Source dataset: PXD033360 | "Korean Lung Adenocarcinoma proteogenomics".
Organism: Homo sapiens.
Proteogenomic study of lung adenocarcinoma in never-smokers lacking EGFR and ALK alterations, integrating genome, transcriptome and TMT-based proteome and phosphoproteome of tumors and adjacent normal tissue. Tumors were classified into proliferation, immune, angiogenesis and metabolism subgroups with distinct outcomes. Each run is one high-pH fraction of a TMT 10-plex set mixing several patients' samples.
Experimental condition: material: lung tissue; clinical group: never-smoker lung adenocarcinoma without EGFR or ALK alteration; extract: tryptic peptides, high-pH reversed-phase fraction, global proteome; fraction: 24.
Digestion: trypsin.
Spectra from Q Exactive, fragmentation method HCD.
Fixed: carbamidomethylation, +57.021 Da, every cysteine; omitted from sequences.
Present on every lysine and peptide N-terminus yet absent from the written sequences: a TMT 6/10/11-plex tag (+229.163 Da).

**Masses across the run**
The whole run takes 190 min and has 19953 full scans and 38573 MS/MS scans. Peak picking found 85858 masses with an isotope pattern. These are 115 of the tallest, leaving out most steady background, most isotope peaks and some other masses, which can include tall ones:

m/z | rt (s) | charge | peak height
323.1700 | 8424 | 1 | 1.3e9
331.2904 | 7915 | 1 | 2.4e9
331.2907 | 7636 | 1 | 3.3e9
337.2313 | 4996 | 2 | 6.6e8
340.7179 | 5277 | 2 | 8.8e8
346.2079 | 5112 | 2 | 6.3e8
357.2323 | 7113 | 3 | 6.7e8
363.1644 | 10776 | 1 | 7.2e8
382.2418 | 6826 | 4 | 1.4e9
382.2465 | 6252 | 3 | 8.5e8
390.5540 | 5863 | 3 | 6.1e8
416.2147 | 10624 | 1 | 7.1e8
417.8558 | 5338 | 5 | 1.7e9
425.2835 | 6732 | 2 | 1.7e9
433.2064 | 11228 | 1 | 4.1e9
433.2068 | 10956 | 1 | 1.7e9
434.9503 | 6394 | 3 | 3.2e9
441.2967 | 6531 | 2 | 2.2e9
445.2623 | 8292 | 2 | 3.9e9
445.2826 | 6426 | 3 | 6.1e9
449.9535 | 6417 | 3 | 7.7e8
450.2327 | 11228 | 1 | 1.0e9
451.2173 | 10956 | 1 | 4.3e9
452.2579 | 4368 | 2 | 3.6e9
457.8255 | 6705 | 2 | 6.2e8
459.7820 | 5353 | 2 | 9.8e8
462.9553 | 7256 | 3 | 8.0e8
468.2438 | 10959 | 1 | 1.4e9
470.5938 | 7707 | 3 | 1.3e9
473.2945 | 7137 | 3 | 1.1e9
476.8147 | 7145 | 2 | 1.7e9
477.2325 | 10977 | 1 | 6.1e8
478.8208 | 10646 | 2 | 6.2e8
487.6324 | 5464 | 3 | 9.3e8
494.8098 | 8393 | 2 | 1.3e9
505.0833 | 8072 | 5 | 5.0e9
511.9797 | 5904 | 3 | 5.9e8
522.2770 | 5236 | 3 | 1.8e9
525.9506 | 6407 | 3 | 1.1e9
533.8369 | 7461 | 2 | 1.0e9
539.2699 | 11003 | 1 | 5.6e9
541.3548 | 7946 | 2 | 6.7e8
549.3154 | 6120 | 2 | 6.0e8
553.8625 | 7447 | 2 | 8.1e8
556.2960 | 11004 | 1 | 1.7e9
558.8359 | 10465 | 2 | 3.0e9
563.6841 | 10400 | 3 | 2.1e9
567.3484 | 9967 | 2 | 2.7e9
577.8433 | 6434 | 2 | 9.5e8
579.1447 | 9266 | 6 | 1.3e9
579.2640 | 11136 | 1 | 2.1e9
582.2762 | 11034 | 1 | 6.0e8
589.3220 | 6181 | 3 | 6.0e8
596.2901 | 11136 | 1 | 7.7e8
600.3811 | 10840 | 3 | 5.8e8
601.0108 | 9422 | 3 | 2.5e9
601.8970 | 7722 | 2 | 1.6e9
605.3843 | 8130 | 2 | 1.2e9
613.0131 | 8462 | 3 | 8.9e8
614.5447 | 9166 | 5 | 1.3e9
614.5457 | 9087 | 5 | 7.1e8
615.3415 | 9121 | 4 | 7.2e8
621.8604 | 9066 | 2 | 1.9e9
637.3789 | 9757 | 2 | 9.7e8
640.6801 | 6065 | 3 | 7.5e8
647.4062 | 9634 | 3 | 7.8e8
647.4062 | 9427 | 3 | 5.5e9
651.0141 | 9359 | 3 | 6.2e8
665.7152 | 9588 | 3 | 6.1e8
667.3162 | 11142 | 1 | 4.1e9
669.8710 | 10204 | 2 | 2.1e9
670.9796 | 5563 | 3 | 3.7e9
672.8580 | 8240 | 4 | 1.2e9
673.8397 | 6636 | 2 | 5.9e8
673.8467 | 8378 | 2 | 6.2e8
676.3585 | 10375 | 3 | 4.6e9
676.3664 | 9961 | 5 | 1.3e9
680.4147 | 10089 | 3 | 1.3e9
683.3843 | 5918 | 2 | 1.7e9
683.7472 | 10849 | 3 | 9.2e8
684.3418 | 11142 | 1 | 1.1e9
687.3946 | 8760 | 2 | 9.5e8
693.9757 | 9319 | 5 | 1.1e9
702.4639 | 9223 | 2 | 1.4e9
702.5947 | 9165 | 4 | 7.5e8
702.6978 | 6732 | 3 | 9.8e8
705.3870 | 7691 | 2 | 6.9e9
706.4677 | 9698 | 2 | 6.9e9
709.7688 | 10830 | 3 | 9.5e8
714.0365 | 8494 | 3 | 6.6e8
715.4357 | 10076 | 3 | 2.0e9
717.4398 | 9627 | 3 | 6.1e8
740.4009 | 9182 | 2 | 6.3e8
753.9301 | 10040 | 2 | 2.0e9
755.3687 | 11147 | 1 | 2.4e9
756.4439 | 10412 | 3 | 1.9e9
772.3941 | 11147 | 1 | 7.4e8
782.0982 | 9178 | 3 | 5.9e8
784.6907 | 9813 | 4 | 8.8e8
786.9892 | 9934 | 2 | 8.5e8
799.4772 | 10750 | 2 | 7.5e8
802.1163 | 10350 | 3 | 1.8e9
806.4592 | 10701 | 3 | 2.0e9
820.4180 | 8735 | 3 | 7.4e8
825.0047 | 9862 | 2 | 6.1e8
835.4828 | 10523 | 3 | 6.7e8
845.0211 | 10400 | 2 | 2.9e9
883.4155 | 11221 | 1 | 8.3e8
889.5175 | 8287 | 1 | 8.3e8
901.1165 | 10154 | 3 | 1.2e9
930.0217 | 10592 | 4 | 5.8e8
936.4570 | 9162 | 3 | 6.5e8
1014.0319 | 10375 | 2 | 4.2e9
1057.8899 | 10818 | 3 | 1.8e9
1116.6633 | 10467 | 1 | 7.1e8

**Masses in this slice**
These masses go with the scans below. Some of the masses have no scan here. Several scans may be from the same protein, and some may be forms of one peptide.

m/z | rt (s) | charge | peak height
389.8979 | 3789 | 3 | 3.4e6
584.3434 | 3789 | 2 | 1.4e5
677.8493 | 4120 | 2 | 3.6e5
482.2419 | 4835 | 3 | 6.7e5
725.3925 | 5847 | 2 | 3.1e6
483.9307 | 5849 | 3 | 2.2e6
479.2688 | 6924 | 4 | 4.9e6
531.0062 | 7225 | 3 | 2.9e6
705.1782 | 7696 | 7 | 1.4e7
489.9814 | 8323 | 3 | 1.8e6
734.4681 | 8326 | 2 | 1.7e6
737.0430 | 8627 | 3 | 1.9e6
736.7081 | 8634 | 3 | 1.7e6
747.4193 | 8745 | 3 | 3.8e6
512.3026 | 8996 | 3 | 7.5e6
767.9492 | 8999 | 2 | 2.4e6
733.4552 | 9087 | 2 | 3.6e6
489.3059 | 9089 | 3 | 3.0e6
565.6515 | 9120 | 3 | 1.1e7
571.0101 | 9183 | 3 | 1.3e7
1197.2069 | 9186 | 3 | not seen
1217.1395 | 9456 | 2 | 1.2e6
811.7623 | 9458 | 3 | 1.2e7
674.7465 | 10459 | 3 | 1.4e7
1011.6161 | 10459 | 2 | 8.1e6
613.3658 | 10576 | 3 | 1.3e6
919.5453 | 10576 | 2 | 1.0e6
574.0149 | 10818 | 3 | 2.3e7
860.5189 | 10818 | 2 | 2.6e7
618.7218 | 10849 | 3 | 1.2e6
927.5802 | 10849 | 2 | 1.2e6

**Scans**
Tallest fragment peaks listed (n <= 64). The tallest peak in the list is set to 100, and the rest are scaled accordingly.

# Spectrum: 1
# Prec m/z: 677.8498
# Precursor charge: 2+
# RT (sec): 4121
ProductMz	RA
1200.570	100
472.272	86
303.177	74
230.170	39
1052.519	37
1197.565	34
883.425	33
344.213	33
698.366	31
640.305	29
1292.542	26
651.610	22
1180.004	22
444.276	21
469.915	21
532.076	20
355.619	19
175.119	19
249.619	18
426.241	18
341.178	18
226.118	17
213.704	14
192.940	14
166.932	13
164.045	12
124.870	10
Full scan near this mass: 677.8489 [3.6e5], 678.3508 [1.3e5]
Shortlist: {"NQPEPQEQR": "moderate"}
From: PHD finger protein 1 (PHF1, O43189), if the peptide is right
Peak identities: 175.12 y1 | 303.18 y2 | 883.43 y7 | 344.21 b1 | 472.27 b2 | 698.37 b4 | 1052.52 b7 | 640.31 y5-NH3 | 444.28 a2 | 226.12 internal QP | 230.17 intact tag

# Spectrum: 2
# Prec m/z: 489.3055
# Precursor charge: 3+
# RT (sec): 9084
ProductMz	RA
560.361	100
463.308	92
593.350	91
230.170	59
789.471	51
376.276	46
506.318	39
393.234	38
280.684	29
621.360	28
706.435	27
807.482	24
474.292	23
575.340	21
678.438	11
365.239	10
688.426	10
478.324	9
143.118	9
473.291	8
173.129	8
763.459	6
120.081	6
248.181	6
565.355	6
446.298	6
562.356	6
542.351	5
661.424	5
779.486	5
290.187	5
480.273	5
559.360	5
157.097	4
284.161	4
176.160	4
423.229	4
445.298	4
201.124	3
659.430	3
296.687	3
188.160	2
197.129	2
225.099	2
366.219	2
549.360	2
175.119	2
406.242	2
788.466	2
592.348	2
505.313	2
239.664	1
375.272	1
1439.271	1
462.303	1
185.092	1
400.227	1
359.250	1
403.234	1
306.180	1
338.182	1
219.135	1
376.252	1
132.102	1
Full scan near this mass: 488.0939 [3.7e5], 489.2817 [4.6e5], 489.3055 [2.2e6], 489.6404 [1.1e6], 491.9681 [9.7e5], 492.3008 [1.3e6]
Shortlist: {"YISITVPSK": "very strong"}
From: Adenosine 3'-phospho 5'-phosphosulfate transporter 2 (SLC35B3, Q9H1N7)
Peak identities: 376.28 y1 | 463.31 y2 | 560.36 y3 | 280.68 y3^2 | 659.43 y4 | 393.23 b1 | 506.32 b2 | 593.35 b3 | 706.44 b4 | 807.48 b5 | 359.25 y1-NH3 | 445.30 y2-H2O | 542.35 y3-H2O | 575.34 b3-H2O | 688.43 b4-H2O | 789.47 b5-H2O | 365.24 a1 | 478.32 a2 | 565.36 a3 | 678.44 a4 | 779.49 a5 | 157.10 internal PS-CO | 173.13 internal IS-CO | 185.09 internal PS | 197.13 internal VP | 201.12 internal IS | 284.16 internal VPS | 230.17 intact tag

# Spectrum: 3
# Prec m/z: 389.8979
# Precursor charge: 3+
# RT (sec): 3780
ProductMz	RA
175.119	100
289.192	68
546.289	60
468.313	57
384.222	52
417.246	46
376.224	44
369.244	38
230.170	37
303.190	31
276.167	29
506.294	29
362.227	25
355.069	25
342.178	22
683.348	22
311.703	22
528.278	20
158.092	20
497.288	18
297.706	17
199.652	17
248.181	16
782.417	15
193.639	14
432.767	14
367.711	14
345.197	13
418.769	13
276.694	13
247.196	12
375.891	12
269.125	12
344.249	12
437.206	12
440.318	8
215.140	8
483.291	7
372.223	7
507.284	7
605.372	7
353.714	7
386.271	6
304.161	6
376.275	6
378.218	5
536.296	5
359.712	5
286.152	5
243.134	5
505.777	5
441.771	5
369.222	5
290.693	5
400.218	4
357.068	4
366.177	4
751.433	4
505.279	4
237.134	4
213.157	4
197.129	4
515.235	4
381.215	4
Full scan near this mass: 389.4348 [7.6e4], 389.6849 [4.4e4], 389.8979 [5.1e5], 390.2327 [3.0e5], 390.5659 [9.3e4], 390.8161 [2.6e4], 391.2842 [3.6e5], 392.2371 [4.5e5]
Shortlist: {"RVHELER": "very strong"}
From: Dehydrogenase/reductase SDR family member 7 (DHRS7, Q9Y394)
Peak identities: 175.12 y1 | 304.16 y2 | 417.25 y3 | 546.29 y4 | 683.35 y5 | 342.18 y5^2 | 782.42 y6 | 386.27 b1 | 193.64 b1^2 | 311.70 b3^2 | 376.22 b4^2 | 432.77 b5^2 | 497.29 b6^2 | 158.09 y1-NH3 | 286.15 y2-H2O | 400.22 y3-NH3 | 528.28 y4-H2O | 468.31 b2-NH3 | 605.37 b3-NH3 | 303.19 b3-NH3^2 | 367.71 b4-NH3^2 | 384.22 parent-NH3^3 | 215.14 internal EL-CO | 237.13 internal VH | 243.13 internal EL | 366.18 internal VHE | 230.17 intact tag

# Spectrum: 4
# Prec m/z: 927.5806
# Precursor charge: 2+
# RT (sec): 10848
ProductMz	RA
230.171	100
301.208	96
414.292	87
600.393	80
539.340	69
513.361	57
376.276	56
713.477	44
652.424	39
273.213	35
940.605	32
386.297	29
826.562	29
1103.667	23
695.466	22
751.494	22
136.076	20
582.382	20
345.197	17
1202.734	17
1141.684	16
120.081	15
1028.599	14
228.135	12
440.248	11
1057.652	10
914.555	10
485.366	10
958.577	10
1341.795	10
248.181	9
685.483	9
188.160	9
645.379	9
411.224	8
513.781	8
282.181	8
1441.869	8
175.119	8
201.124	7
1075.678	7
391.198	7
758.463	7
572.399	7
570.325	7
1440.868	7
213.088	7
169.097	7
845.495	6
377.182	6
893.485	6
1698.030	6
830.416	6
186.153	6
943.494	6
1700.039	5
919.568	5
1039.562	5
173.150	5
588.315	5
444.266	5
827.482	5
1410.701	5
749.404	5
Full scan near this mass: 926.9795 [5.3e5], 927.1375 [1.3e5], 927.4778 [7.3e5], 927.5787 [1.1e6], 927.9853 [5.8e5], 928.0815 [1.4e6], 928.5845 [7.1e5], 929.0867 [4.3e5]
Shortlist: {"AIVSILNYVIYK": "very strong"}
From: Protein mono-ADP-ribosyltransferase PARP9 (PARP9, Q8IXQ6)
Peak identities: 376.28 y1 | 539.34 y2 | 652.42 y3 | 751.49 y4 | 914.56 y5 | 1028.60 y6 | 1141.68 y7 | 1341.80 y9 | 1440.87 y10 | 301.21 b1 | 414.29 b2 | 513.36 b3 | 600.39 b4 | 713.48 b5 | 826.56 b6 | 940.61 b7 | 1103.67 b8 | 1202.73 b9 | 582.38 b4-H2O | 695.47 b5-H2O | 273.21 a1 | 386.30 a2 | 485.37 a3 | 572.40 a4 | 685.48 a5 | 1075.68 a8 | 201.12 internal SI | 228.14 internal LN | 377.18 internal NYV | 391.20 internal LNY | 136.08 imm(Y) | 230.17 intact tag | 1441.87 y10 iso1

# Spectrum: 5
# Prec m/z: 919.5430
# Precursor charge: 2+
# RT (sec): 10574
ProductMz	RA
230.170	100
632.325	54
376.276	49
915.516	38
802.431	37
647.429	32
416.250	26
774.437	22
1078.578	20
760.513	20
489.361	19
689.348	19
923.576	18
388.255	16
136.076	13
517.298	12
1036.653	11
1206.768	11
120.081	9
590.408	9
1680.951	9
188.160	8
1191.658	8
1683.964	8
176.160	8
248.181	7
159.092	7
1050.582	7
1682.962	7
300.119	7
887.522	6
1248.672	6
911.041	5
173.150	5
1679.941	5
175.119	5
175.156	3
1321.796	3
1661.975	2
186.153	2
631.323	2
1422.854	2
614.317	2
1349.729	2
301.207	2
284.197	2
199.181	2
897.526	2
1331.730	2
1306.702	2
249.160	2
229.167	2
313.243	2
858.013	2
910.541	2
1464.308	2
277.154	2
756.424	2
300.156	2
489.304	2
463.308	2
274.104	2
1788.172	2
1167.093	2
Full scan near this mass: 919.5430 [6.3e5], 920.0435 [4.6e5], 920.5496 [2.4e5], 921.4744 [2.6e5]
Shortlist: {"WTDGLLYLGTIK": "very strong"}
From: PHD finger protein 1 (PHF1, O43189)
Peak identities: 376.28 y1 | 489.36 y2 | 590.41 y3 | 647.43 y4 | 760.51 y5 | 923.58 y6 | 1036.65 y7 | 1206.77 y9 | 1321.80 y10 | 1422.85 y11 | 416.25 b1 | 517.30 b2 | 632.33 b3 | 689.35 b4 | 802.43 b5 | 915.52 b6 | 1078.58 b7 | 1191.66 b8 | 1349.73 b10 | 614.32 b3-H2O | 1331.73 b10-H2O | 388.26 a1 | 489.30 a2 | 774.44 a5 | 887.52 a6 | 1050.58 a7 | 910.54 parent-H2O^2 | 911.04 parent-NH3^2 | 249.16 internal LY-CO | 274.10 internal TDG | 277.15 internal LY | 284.20 internal GLL | 136.08 imm(Y) | 159.09 imm(W) | 230.17 intact tag

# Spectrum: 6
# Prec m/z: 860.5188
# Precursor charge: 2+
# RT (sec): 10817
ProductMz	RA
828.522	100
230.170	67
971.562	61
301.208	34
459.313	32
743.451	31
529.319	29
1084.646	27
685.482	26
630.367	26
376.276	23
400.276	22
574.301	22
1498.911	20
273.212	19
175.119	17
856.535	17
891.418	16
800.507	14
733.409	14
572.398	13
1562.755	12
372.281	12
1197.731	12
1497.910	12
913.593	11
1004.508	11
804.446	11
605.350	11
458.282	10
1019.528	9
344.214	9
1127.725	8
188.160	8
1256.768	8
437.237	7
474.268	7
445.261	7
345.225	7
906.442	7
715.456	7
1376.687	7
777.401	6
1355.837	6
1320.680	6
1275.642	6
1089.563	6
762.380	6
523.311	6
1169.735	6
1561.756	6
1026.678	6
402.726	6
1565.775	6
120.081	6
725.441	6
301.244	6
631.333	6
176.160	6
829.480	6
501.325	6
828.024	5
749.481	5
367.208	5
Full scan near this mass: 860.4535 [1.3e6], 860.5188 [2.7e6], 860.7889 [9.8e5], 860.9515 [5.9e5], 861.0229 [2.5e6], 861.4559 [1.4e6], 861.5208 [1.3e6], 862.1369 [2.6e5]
Shortlist: {"AVETLLDLIM(ox)K": "very strong"}
From: Ras-related protein Rab-27B (RAB27B, O00194)
Peak identities: 376.28 y1 | 523.31 y2 | 749.48 y4 | 301.21 b1 | 400.28 b2 | 529.32 b3 | 630.37 b4 | 743.45 b5 | 856.54 b6 | 971.56 b7 | 1084.65 b8 | 1197.73 b9 | 459.31 y2-CH4SO | 572.40 y3-CH4SO | 685.48 y4-CH4SO | 800.51 y5-CH4SO | 913.59 y6-CH4SO | 1026.68 y7-CH4SO | 1127.73 y8-CH4SO | 1256.77 y9-CH4SO | 1355.84 y10-CH4SO | 725.44 b5-H2O | 273.21 a1 | 372.28 a2 | 501.33 a3 | 715.46 a5 | 1169.74 a9 | 828.52 parent-CH4SO^2 | 230.17 intact tag

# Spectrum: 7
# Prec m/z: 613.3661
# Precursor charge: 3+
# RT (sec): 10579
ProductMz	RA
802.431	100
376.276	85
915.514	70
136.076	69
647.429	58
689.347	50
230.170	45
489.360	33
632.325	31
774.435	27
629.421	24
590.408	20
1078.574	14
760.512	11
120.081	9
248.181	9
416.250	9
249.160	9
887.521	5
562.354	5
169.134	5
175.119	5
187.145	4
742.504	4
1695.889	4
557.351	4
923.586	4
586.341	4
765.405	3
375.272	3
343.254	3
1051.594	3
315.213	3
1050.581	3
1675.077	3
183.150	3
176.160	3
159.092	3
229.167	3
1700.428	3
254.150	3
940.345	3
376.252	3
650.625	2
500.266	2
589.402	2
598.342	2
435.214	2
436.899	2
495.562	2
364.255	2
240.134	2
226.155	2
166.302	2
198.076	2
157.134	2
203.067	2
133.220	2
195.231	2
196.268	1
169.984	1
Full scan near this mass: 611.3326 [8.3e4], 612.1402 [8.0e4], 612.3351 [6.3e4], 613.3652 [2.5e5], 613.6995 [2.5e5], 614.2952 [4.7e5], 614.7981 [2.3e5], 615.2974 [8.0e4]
The same neutral mass as scan 5, in a different charge state and at about the same time. The peaks in common include scan 5's b5, b6, b7, y1, y2, y3, y4 and y5.
Shortlist: {"WTDGLLYLGTIK": "very strong"}
From: PHD finger protein 1 (PHF1, O43189)
Peak identities: 376.28 y1 | 489.36 y2 | 590.41 y3 | 647.43 y4 | 760.51 y5 | 416.25 b1 | 632.33 b3 | 689.35 b4 | 802.43 b5 | 915.51 b6 | 1078.57 b7 | 629.42 y4-H2O | 315.21 y4-H2O^2 | 742.50 y5-H2O | 774.44 a5 | 887.52 a6 | 1050.58 a7 | 136.08 imm(Y) | 159.09 imm(W) | 230.17 intact tag | 1051.59 a7 iso1

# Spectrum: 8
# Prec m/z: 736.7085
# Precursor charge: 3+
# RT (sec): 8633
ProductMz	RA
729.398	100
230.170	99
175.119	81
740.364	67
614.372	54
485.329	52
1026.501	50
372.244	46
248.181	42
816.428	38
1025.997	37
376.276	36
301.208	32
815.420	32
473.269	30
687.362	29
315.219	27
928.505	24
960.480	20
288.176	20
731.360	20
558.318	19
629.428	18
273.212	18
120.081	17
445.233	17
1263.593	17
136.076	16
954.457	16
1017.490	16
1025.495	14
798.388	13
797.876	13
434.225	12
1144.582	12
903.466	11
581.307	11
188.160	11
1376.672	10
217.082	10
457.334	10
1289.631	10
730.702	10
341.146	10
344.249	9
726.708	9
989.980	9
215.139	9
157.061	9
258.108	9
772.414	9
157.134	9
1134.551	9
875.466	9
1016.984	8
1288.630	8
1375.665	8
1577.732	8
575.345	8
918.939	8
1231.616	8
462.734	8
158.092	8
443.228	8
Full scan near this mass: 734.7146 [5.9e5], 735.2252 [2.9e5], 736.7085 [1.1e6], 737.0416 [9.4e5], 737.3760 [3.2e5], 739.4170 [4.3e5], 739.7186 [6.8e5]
Shortlist: {"AALEDSSGSSELQEIMRR": "very strong"}
From: Epidermal growth factor receptor kinase substrate 8 (EPS8, Q12929)
Peak identities: 175.12 y1 | 575.35 y4 | 288.18 y4^2 | 473.27 y7^2 | 581.31 y9^2 | 740.36 y13^2 | 797.88 y14^2 | 918.94 y16^2 | 954.46 y17^2 | 301.21 b1 | 372.24 b2 | 485.33 b3 | 614.37 b4 | 729.40 b5 | 816.43 b6 | 903.47 b7 | 960.48 b8 | 1134.55 b10 | 1263.59 b11 | 1376.67 b12 | 158.09 y1-NH3 | 445.23 y3-NH3 | 558.32 y4-NH3 | 687.36 y5-NH3 | 815.42 y6-NH3 | 928.51 y7-NH3 | 1144.58 y9-NH3 | 1231.62 y10-NH3 | 1288.63 y11-NH3 | 1375.67 y12-NH3 | 731.36 y13-H2O^2 | 1577.73 y14-NH3 | 273.21 a1 | 344.25 a2 | 457.33 a3 | 875.47 a7 | 730.70 parent-H2O^3 | 217.08 internal SE | 258.11 internal QE | 230.17 intact tag | 1289.63 y11-NH3 iso1

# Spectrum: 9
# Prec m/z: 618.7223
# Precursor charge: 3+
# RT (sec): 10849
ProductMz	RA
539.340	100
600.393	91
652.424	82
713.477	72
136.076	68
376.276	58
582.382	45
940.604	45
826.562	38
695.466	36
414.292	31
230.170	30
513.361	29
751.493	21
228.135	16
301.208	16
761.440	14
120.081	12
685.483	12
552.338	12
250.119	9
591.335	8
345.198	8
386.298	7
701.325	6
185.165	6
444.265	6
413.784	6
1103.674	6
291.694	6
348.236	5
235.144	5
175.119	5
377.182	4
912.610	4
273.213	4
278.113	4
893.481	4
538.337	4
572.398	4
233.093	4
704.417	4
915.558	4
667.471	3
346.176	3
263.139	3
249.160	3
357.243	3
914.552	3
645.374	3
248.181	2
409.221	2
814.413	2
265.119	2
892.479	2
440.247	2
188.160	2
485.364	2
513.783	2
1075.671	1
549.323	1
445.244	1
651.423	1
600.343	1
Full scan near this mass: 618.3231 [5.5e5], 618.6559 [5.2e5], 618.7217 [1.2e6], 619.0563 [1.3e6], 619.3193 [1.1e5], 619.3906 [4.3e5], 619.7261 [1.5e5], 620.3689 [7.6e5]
The same neutral mass as scan 4, in a different charge state and at about the same time. The peaks in common include that scan's b6, b7, b8, y1, y2, y3, y4 and y5.
Shortlist: {"AIVSILNYVIYK": "very strong"}
From: Protein mono-ADP-ribosyltransferase PARP9 (PARP9, Q8IXQ6)
Peak identities: 376.28 y1 | 539.34 y2 | 652.42 y3 | 751.49 y4 | 914.55 y5 | 301.21 b1 | 414.29 b2 | 513.36 b3 | 600.39 b4 | 713.48 b5 | 826.56 b6 | 940.60 b7 | 1103.67 b8 | 582.38 b4-H2O | 695.47 b5-H2O | 273.21 a1 | 386.30 a2 | 485.36 a3 | 572.40 a4 | 685.48 a5 | 912.61 a7 | 1075.67 a8 | 228.14 internal LN | 235.14 internal YV-CO | 250.12 internal NY-CO | 263.14 internal YV | 278.11 internal NY | 377.18 internal NYV | 136.08 imm(Y) | 230.17 intact tag | 915.56 y5 iso1

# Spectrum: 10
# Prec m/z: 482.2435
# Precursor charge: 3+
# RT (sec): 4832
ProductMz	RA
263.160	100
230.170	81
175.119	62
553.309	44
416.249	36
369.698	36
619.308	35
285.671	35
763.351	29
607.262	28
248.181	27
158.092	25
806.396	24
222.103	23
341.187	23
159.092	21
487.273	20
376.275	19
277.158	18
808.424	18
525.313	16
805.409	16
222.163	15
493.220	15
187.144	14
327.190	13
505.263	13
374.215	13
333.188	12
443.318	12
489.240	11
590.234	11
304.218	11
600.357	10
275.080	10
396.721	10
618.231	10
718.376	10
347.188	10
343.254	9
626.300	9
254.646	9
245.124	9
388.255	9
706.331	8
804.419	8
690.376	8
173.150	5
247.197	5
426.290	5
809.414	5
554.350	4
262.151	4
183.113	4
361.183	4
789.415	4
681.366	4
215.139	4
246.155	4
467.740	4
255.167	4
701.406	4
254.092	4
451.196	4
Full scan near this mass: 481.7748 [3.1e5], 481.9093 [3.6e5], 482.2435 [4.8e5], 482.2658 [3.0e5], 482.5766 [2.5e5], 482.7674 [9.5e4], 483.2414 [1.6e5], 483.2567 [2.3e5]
Shortlist: {"WHQGVNCASR isolated at M+1": "very strong"}
From: Arylsulfatase D (ARSD, P51689)
Peak identities: 175.12 y1 | 262.15 y2 | 333.19 y3 | 493.22 y4 | 607.26 y5 | 706.33 y6 | 763.35 y7 | 416.25 b1 | 553.31 b2 | 277.16 b2^2 | 681.37 b3 | 341.19 b3^2 | 369.70 b4^2 | 158.09 y1-NH3 | 245.12 y2-NH3 | 590.23 y5-NH3 | 361.18 b4-NH3^2 | 467.74 b6-NH3^2 | 626.30 b9-H2O^2 | 388.26 a1 | 525.31 a2 | 159.09 imm(W) | 230.17 intact tag

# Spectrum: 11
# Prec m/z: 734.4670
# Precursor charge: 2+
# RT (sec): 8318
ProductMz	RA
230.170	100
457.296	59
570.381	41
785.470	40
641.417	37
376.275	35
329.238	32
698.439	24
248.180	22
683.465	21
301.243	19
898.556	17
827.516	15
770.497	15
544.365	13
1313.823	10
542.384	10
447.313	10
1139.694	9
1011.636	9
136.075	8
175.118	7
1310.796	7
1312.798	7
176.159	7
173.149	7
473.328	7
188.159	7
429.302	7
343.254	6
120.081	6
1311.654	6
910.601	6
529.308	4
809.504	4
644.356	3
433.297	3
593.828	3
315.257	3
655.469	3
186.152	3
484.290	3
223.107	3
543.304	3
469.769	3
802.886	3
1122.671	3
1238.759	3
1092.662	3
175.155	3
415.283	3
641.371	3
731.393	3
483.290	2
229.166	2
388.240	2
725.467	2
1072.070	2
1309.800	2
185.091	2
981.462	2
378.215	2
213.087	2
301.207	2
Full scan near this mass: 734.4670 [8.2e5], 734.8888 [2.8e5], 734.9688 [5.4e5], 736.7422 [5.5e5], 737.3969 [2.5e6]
Shortlist: {"VQLISGPPAK": "very strong"}
From: Structural maintenance of chromosomes flexible hinge domain-containing protein 1 (SMCHD1, A6NHR9)
Peak identities: 376.28 y1 | 447.31 y2 | 544.37 y3 | 641.42 y4 | 698.44 y5 | 785.47 y6 | 898.56 y7 | 1011.64 y8 | 1139.69 y9 | 329.24 b1 | 457.30 b2 | 570.38 b3 | 683.47 b4 | 770.50 b5 | 827.52 b6 | 1092.66 b9 | 1122.67 y9-NH3 | 809.50 b6-H2O | 301.24 a1 | 429.30 a2 | 542.38 a3 | 655.47 a4 | 725.47 parent-H2O^2 | 230.17 intact tag

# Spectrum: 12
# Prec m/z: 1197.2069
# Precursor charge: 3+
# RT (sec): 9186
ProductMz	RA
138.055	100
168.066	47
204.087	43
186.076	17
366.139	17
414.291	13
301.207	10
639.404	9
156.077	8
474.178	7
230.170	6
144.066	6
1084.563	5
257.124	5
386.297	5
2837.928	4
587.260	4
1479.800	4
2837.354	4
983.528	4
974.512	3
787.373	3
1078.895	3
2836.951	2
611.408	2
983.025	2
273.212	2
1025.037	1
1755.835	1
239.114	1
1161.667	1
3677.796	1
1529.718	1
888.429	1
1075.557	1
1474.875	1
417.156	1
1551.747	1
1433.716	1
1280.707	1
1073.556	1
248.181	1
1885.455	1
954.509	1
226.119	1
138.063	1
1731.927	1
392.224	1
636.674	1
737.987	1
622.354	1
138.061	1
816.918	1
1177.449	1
Shortlist: {"ALPQPQN(HexNAc4Hex5)VTSLLGCTH isolated at M+2": "strong"}
From: Hemopexin (HPX, P02790)
Peak identities: 156.08 y1 | 257.12 y2 | 417.16 y3 | 474.18 y4 | 587.26 y5 | 787.37 y7 | 888.43 y8 | 1551.75 y14 | 301.21 b1 | 414.29 b2 | 639.40 b4 | 239.11 y2-H2O | 273.21 a1 | 386.30 a2 | 611.41 a4 | 138.06 ox HexNAc fragment | 144.07 ox HexNAc fragment | 168.07 ox HexNAc-2H2O | 186.08 ox HexNAc-H2O | 204.09 ox HexNAc | 366.14 ox HexHexNAc | 983.03 Y0^2 | 1084.56 Y1^2 | 226.12 internal PQ | 230.17 intact tag | 983.53 Y0^2 iso1

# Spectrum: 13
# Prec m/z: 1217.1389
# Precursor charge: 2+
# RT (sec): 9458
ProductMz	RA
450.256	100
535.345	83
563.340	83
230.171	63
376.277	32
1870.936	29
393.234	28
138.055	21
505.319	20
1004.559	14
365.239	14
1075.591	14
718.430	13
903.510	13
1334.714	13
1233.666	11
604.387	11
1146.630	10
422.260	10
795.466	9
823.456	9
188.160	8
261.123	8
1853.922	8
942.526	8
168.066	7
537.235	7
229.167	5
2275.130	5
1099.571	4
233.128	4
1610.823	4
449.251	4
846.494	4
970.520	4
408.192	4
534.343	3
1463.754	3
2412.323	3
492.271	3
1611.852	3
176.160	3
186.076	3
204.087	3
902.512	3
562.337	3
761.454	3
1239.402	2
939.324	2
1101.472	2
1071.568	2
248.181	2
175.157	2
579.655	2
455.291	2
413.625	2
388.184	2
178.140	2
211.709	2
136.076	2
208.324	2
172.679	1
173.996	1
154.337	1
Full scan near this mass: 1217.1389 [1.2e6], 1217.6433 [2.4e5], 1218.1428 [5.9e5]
Shortlist: {"YGIPYFETSAATGQNVEK": "very strong"}
From: Ras-related protein Rab-27B (RAB27B, O00194)
Peak identities: 376.28 y1 | 505.32 y2 | 604.39 y3 | 718.43 y4 | 846.49 y5 | 903.51 y6 | 1004.56 y7 | 1075.59 y8 | 1146.63 y9 | 1233.67 y10 | 1334.71 y11 | 1463.75 y12 | 1610.82 y13 | 1870.94 y15 | 393.23 b1 | 450.26 b2 | 563.34 b3 | 823.46 b5 | 970.52 b6 | 1099.57 b7 | 1853.92 y15-NH3 | 365.24 a1 | 422.26 a2 | 535.35 a3 | 795.47 a5 | 942.53 a6 | 1071.57 a7 | 233.13 internal PY-CO | 261.12 internal PY | 408.19 internal PYF | 537.24 internal PYFE | 136.08 imm(Y) | 230.17 intact tag

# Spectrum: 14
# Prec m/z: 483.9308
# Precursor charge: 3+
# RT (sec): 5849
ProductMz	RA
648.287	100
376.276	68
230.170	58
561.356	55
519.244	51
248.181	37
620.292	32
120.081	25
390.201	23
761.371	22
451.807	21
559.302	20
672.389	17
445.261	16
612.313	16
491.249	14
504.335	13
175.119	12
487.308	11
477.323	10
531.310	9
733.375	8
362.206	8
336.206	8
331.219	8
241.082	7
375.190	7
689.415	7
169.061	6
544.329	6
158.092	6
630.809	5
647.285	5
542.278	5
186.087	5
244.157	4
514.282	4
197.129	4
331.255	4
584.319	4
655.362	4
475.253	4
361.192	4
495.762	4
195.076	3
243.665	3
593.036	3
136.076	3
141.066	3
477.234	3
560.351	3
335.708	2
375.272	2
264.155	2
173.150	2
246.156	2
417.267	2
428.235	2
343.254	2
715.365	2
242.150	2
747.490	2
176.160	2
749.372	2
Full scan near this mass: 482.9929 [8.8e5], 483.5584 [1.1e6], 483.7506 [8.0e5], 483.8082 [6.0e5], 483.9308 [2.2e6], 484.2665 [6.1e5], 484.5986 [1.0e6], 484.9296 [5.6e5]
Shortlist: {"CEELQGQK": "very strong"}
From: Properdin (CFP, P27918)
Peak identities: 376.28 y1 | 504.34 y2 | 561.36 y3 | 689.42 y4 | 390.20 b1 | 519.24 b2 | 648.29 b3 | 761.37 b4 | 487.31 y2-NH3 | 244.16 y2-NH3^2 | 544.33 y3-NH3 | 672.39 y4-NH3 | 362.21 a1 | 491.25 a2 | 620.29 a3 | 733.38 a4 | 158.09 internal QG-CO | 186.09 internal QG | 242.15 internal LQ | 230.17 intact tag

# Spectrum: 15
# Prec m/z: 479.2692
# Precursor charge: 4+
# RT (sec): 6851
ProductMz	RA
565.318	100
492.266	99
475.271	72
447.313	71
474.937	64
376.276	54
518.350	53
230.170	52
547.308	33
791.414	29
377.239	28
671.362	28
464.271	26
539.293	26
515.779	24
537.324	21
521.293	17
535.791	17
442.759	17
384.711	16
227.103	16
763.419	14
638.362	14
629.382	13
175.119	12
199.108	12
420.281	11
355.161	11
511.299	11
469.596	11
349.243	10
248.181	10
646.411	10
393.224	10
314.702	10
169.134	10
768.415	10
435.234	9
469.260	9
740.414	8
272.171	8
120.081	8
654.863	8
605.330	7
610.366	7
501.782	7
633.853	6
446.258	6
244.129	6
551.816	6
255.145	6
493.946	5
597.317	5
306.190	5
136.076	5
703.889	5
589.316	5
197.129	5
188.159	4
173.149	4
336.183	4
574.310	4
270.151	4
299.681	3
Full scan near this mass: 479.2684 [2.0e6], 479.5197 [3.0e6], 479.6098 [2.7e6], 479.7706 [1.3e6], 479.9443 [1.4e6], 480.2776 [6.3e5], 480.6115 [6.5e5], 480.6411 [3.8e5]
Shortlist: {"FDPVRGEVPPRYPR": "very strong"}
From: Hemopexin (HPX, P02790)
Peak identities: 175.12 y1 | 272.17 y2 | 435.23 y3 | 393.22 y6^2 | 442.76 y7^2 | 535.79 y9^2 | 474.94 y12^3 | 377.24 b1 | 492.27 b2 | 589.32 b3 | 515.78 b7^2 | 565.32 b8^2 | 740.41 b11^2 | 493.95 b11^3 | 255.15 y2-NH3 | 574.31 y4-NH3 | 671.36 y5-NH3 | 336.18 y5-NH3^2 | 768.42 y6-NH3 | 384.71 y6-NH3^2 | 654.86 y11-NH3^2 | 605.33 b9-NH3^2 | 349.24 a1 | 464.27 a2 | 169.13 internal PV-CO | 197.13 internal PV | 539.29 internal PVRGE | 638.36 internal PVRGEV | 120.08 imm(F) | 136.08 imm(Y) | 230.17 intact tag | 475.27 y12^3 iso1

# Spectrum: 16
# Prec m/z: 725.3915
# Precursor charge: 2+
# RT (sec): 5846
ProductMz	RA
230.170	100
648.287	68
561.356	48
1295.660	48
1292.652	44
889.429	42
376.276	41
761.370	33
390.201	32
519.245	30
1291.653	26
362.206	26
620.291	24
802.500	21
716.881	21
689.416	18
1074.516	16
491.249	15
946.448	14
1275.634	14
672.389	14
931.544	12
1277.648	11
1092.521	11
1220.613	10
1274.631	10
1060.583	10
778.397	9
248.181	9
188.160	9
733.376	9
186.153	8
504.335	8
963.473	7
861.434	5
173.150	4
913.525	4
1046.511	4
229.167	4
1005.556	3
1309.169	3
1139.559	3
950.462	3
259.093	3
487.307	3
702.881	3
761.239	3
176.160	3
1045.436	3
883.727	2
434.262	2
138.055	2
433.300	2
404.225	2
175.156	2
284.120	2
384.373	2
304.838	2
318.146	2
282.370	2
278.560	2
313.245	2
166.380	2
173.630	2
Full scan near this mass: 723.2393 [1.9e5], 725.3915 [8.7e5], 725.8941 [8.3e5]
Same neutral mass as scan 14, at another charge and at about the same time. Recurring here: scan 14's b1, b2, b3, b4, y1, y2, y3 and y4.
Shortlist: {"CEELQGQK": "very strong"}
From: Properdin (CFP, P27918)
Peak identities: 376.28 y1 | 504.34 y2 | 561.36 y3 | 689.42 y4 | 802.50 y5 | 931.54 y6 | 1060.58 y7 | 390.20 b1 | 519.25 b2 | 648.29 b3 | 761.37 b4 | 889.43 b5 | 946.45 b6 | 1074.52 b7 | 487.31 y2-NH3 | 672.39 y4-NH3 | 913.53 y6-H2O | 362.21 a1 | 491.25 a2 | 620.29 a3 | 733.38 a4 | 861.43 a5 | 1046.51 a7 | 716.88 parent-NH3^2 | 259.09 internal EE | 230.17 intact tag

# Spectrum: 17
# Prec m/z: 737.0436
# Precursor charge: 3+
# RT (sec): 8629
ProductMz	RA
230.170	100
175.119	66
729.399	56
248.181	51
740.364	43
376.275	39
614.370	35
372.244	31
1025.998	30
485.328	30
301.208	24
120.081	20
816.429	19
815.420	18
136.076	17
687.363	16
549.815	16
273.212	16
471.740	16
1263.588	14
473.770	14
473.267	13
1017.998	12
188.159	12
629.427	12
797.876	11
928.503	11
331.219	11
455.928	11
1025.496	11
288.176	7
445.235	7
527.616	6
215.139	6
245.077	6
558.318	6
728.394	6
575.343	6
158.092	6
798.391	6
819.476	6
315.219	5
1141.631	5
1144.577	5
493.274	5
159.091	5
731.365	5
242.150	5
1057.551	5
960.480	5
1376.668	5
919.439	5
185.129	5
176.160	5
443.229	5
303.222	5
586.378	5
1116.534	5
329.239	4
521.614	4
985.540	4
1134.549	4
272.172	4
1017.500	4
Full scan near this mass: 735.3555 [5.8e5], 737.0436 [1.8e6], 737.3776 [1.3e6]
Shortlist: {"AALEDSSGSSELQEIMRR isolated at M+1": "very strong"}
From: Epidermal growth factor receptor kinase substrate 8 (EPS8, Q12929)
Peak identities: 175.12 y1 | 331.22 y2 | 575.34 y4 | 288.18 y4^2 | 473.27 y7^2 | 740.36 y13^2 | 797.88 y14^2 | 301.21 b1 | 372.24 b2 | 485.33 b3 | 614.37 b4 | 729.40 b5 | 816.43 b6 | 960.48 b8 | 1134.55 b10 | 1263.59 b11 | 1376.67 b12 | 1017.50 b17^2 | 158.09 y1-NH3 | 445.24 y3-NH3 | 558.32 y4-NH3 | 687.36 y5-NH3 | 815.42 y6-NH3 | 928.50 y7-NH3 | 1057.55 y8-NH3 | 1144.58 y9-NH3 | 731.37 y13-H2O^2 | 1116.53 b10-H2O | 273.21 a1 | 586.38 a4 | 185.13 internal AL | 242.15 internal LQ | 245.08 internal ED | 230.17 intact tag | 473.77 y7^2 iso1 | 1018.00 b17^2 iso1

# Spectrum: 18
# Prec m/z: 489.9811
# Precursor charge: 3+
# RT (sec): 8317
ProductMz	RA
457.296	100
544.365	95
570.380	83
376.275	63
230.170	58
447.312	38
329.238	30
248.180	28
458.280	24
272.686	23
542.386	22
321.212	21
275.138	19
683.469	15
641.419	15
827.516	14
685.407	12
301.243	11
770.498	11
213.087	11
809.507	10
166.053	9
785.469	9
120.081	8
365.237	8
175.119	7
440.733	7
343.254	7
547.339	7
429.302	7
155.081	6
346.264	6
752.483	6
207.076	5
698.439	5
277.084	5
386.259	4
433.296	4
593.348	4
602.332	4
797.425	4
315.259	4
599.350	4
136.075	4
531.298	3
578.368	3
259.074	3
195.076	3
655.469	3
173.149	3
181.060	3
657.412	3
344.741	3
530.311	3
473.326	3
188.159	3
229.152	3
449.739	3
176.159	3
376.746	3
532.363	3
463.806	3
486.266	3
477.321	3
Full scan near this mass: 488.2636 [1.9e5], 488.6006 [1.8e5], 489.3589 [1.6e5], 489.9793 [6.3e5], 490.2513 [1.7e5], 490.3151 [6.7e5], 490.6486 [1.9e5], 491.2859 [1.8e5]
Same neutral mass as scan 11, in a different charge state and at about the same time. The peaks in common include that scan's b5, b6, y1, y2, y3, y4, y5 and y6.
Shortlist: {"VQLISGPPAK": "very strong"}
From: Structural maintenance of chromosomes flexible hinge domain-containing protein 1 (SMCHD1, A6NHR9)
Peak identities: 376.28 y1 | 447.31 y2 | 544.37 y3 | 272.69 y3^2 | 641.42 y4 | 321.21 y4^2 | 698.44 y5 | 785.47 y6 | 329.24 b1 | 457.30 b2 | 570.38 b3 | 683.47 b4 | 770.50 b5 | 827.52 b6 | 752.48 b5-H2O | 809.51 b6-H2O | 301.24 a1 | 429.30 a2 | 542.39 a3 | 655.47 a4 | 155.08 internal GP | 230.17 intact tag

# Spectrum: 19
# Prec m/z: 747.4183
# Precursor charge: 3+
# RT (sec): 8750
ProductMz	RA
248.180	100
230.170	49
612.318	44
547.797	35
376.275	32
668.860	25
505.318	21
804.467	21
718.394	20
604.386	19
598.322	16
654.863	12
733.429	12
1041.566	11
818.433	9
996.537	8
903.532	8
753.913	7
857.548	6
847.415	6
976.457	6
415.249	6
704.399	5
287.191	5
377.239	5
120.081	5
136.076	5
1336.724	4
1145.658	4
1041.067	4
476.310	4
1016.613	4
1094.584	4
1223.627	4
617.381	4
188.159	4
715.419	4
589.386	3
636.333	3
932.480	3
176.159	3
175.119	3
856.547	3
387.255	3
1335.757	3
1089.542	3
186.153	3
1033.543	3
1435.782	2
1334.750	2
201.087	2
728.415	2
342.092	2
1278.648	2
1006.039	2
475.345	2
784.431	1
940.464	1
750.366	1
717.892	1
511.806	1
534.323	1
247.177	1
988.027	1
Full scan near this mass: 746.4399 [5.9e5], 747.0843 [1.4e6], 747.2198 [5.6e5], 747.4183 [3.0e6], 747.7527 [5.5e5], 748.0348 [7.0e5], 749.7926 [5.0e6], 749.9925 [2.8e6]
Shortlist: {"M(ox)IRSAIFHFESAVEK isolated at M+1": "very weak"}
From: Antiviral innate immune response effector IFIT1 (IFIT1, P09914), if the peptide is right
Peak identities: 376.28 y1 | 505.32 y2 | 604.39 y3 | 1435.78 y10 | 718.39 y10^2 | 753.91 y11^2 | 733.43 b4 | 804.47 b5 | 818.43 b12^2 | 932.48 b14^2 | 715.42 b4-H2O | 120.08 imm(F) | 230.17 intact tag

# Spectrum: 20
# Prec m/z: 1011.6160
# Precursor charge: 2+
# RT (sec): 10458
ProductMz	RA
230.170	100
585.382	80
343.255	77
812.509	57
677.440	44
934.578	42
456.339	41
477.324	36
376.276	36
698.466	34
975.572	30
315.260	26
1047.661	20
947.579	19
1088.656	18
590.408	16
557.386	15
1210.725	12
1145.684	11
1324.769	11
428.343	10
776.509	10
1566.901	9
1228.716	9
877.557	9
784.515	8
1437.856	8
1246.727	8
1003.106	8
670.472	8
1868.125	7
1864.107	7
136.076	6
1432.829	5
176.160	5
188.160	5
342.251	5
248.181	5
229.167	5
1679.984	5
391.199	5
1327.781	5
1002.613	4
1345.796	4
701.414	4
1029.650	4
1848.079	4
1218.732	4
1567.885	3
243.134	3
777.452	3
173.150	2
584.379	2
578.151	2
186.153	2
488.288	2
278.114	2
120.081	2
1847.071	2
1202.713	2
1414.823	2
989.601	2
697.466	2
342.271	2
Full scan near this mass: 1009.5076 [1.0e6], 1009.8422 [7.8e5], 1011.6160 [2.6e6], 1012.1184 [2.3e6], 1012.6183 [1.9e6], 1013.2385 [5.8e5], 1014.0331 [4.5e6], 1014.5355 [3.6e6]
Shortlist: {"LIELNYLGTVSLTK": "very strong"}
From: Dehydrogenase/reductase SDR family member 7 (DHRS7, Q9Y394)
Peak identities: 376.28 y1 | 477.32 y2 | 590.41 y3 | 677.44 y4 | 776.51 y5 | 877.56 y6 | 934.58 y7 | 1047.66 y8 | 1210.73 y9 | 1324.77 y10 | 1437.86 y11 | 1566.90 y12 | 1679.98 y13 | 343.26 b1 | 456.34 b2 | 585.38 b3 | 698.47 b4 | 812.51 b5 | 975.57 b6 | 1088.66 b7 | 1145.68 b8 | 1246.73 b9 | 1345.80 b10 | 1432.83 b11 | 1029.65 y8-H2O | 1228.72 b9-H2O | 1327.78 b10-H2O | 1414.82 b11-H2O | 315.26 a1 | 428.34 a2 | 557.39 a3 | 670.47 a4 | 784.52 a5 | 947.58 a6 | 1218.73 a9 | 1002.61 parent-H2O^2 | 1003.11 parent-NH3^2 | 243.13 internal IE | 278.11 internal NY | 391.20 internal LNY | 136.08 imm(Y) | 230.17 intact tag

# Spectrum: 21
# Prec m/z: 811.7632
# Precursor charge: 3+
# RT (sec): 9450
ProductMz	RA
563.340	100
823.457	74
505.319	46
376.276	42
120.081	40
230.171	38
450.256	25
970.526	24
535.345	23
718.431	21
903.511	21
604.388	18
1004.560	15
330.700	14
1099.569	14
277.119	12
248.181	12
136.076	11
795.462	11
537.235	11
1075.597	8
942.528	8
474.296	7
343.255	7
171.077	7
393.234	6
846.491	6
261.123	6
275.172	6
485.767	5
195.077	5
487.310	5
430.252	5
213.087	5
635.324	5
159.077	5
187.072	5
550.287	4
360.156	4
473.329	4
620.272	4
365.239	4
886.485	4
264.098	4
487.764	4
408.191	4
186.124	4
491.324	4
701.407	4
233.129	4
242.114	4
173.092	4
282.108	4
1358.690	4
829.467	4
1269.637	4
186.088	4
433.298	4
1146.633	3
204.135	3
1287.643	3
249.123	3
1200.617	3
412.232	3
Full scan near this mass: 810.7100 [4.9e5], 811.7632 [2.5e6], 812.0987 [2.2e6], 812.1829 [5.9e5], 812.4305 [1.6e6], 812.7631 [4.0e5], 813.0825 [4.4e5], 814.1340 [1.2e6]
Same neutral mass as scan 13, in a different charge state and at about the same time. Shared peaks include that scan's y2, y3, y4, y5, y6, y7, y8 and y9.
Shortlist: {"YGIPYFETSAATGQNVEK": "very strong"}
From: Ras-related protein Rab-27B (RAB27B, O00194)
Peak identities: 376.28 y1 | 505.32 y2 | 604.39 y3 | 718.43 y4 | 846.49 y5 | 903.51 y6 | 1004.56 y7 | 1075.60 y8 | 1146.63 y9 | 393.23 b1 | 450.26 b2 | 563.34 b3 | 823.46 b5 | 970.53 b6 | 1099.57 b7 | 1200.62 b8 | 1287.64 b9 | 1358.69 b10 | 487.31 y2-H2O | 701.41 y4-NH3 | 829.47 y5-NH3 | 886.49 y6-NH3 | 1269.64 b9-H2O | 365.24 a1 | 535.35 a3 | 795.46 a5 | 942.53 a6 | 159.08 internal SA | 173.09 internal AT | 186.09 internal GQ | 233.13 internal PY-CO | 249.12 internal FE-CO | 261.12 internal PY | 277.12 internal FE | 408.19 internal PYF | 537.24 internal PYFE | 120.08 imm(F) | 136.08 imm(Y) | 230.17 intact tag

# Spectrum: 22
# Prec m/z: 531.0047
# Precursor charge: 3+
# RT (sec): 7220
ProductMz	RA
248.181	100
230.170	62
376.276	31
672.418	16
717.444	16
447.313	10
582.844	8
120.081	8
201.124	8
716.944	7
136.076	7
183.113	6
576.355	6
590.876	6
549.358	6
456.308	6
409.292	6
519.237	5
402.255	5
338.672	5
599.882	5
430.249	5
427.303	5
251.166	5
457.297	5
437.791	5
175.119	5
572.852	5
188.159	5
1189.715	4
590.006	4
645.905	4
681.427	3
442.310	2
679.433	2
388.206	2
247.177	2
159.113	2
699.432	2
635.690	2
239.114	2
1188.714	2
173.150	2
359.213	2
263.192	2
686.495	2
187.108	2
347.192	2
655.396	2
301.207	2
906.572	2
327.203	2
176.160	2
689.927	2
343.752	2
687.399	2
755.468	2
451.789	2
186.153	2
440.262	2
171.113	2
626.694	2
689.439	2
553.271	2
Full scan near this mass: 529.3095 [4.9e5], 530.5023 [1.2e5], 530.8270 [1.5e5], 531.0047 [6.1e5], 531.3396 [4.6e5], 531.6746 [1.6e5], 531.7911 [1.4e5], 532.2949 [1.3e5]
Shortlist: no confident match

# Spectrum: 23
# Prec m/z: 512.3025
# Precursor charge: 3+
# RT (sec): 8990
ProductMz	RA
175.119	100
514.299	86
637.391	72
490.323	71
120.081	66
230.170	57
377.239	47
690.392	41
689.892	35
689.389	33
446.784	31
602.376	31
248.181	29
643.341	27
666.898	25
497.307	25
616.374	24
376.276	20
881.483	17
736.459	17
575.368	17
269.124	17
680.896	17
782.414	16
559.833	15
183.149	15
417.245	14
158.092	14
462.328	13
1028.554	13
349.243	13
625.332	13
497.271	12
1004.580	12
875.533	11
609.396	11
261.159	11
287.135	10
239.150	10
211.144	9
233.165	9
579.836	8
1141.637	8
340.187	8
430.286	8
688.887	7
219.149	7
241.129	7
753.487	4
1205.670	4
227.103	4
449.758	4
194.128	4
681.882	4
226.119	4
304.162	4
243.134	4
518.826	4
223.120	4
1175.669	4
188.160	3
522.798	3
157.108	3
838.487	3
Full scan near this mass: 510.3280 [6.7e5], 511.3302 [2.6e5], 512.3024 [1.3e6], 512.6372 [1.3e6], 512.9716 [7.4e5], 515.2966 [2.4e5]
Shortlist: {"FLFVREPLER": "very strong"}
From: Carbohydrate sulfotransferase 14 (CHST14, Q8NCH0)
Peak identities: 175.12 y1 | 304.16 y2 | 417.25 y3 | 514.30 y4 | 643.34 y5 | 449.76 y7^2 | 579.84 y9^2 | 377.24 b1 | 490.32 b2 | 637.39 b3 | 736.46 b4 | 446.78 b5^2 | 559.83 b7^2 | 616.37 b8^2 | 680.90 b9^2 | 157.11 y1-H2O | 158.09 y1-NH3 | 287.14 y2-NH3 | 497.27 y4-NH3 | 625.33 y5-H2O | 782.41 y6-NH3 | 881.48 y7-NH3 | 1028.55 y8-NH3 | 1141.64 y9-NH3 | 875.53 b5-NH3 | 1004.58 b6-NH3 | 349.24 a1 | 462.33 a2 | 609.40 a3 | 183.15 internal PL-CO | 211.14 internal PL | 227.10 internal EP | 233.17 internal LF-CO | 243.13 internal LE | 261.16 internal LF | 340.19 internal EPL | 120.08 imm(F) | 230.17 intact tag

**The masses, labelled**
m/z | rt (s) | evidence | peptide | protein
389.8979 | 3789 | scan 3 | RVHELER | DHRS7
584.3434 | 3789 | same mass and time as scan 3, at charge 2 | RVHELER | DHRS7
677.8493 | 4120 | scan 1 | NQPEPQEQR (uncertain) | PHF1, if the peptide is right
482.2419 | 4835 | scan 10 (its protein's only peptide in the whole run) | WHQGVNCASR isolated at M+1 | ARSD (rests on one peptide)
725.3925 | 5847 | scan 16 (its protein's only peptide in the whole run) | CEELQGQK | CFP (rests on one peptide)
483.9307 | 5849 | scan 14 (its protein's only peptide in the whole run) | CEELQGQK | CFP (rests on one peptide)
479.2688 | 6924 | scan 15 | FDPVRGEVPPRYPR | HPX
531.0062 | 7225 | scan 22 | not assigned | -
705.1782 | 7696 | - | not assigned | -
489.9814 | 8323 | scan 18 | VQLISGPPAK | SMCHD1
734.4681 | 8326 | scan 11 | VQLISGPPAK | SMCHD1
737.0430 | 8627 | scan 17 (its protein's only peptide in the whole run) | AALEDSSGSSELQEIMRR isolated at M+1 | EPS8 (rests on one peptide)
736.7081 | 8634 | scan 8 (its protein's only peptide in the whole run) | AALEDSSGSSELQEIMRR | EPS8 (rests on one peptide)
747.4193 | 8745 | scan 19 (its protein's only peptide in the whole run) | M(ox)IRSAIFHFESAVEK isolated at M+1 (only a guess) | IFIT1, if the peptide is right (rests on one peptide)
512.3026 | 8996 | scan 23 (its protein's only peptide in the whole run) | FLFVREPLER | CHST14 (rests on one peptide)
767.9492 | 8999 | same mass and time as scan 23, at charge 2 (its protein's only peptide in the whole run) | FLFVREPLER | CHST14 (rests on one peptide)
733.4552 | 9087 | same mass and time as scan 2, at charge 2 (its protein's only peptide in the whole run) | YISITVPSK | SLC35B3 (rests on one peptide)
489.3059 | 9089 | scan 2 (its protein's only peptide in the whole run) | YISITVPSK | SLC35B3 (rests on one peptide)
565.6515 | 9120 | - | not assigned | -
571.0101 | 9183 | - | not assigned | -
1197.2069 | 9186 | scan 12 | ALPQPQN(HexNAc4Hex5)VTSLLGCTH isolated at M+2 | HPX
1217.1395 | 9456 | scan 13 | YGIPYFETSAATGQNVEK | RAB27B
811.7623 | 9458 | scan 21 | YGIPYFETSAATGQNVEK | RAB27B
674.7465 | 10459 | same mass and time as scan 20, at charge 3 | LIELNYLGTVSLTK | DHRS7
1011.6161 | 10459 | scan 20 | LIELNYLGTVSLTK | DHRS7
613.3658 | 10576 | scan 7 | WTDGLLYLGTIK | PHF1
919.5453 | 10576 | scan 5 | WTDGLLYLGTIK | PHF1
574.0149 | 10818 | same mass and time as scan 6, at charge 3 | AVETLLDLIM(ox)K | RAB27B
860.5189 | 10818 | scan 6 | AVETLLDLIM(ox)K | RAB27B
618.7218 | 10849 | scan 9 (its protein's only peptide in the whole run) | AIVSILNYVIYK | PARP9 (rests on one peptide)
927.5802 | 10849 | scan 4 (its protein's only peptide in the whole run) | AIVSILNYVIYK | PARP9 (rests on one peptide)

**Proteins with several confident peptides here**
- Scans 3 and 20: 2 peptides of Dehydrogenase/reductase SDR family member 7 (DHRS7, Q9Y394). These scans cover residues 83-89 and 158-171 of its 339 residues.
- Scans 6, 13 and 21: 2 peptides of Ras-related protein Rab-27B (RAB27B, O00194). These scans cover residues 155-183 of its 218 residues.
- Scans 12 and 15: 2 peptides of Hemopexin (HPX, P02790). These scans cover residues 209-222 and 447-462 of its 462 residues.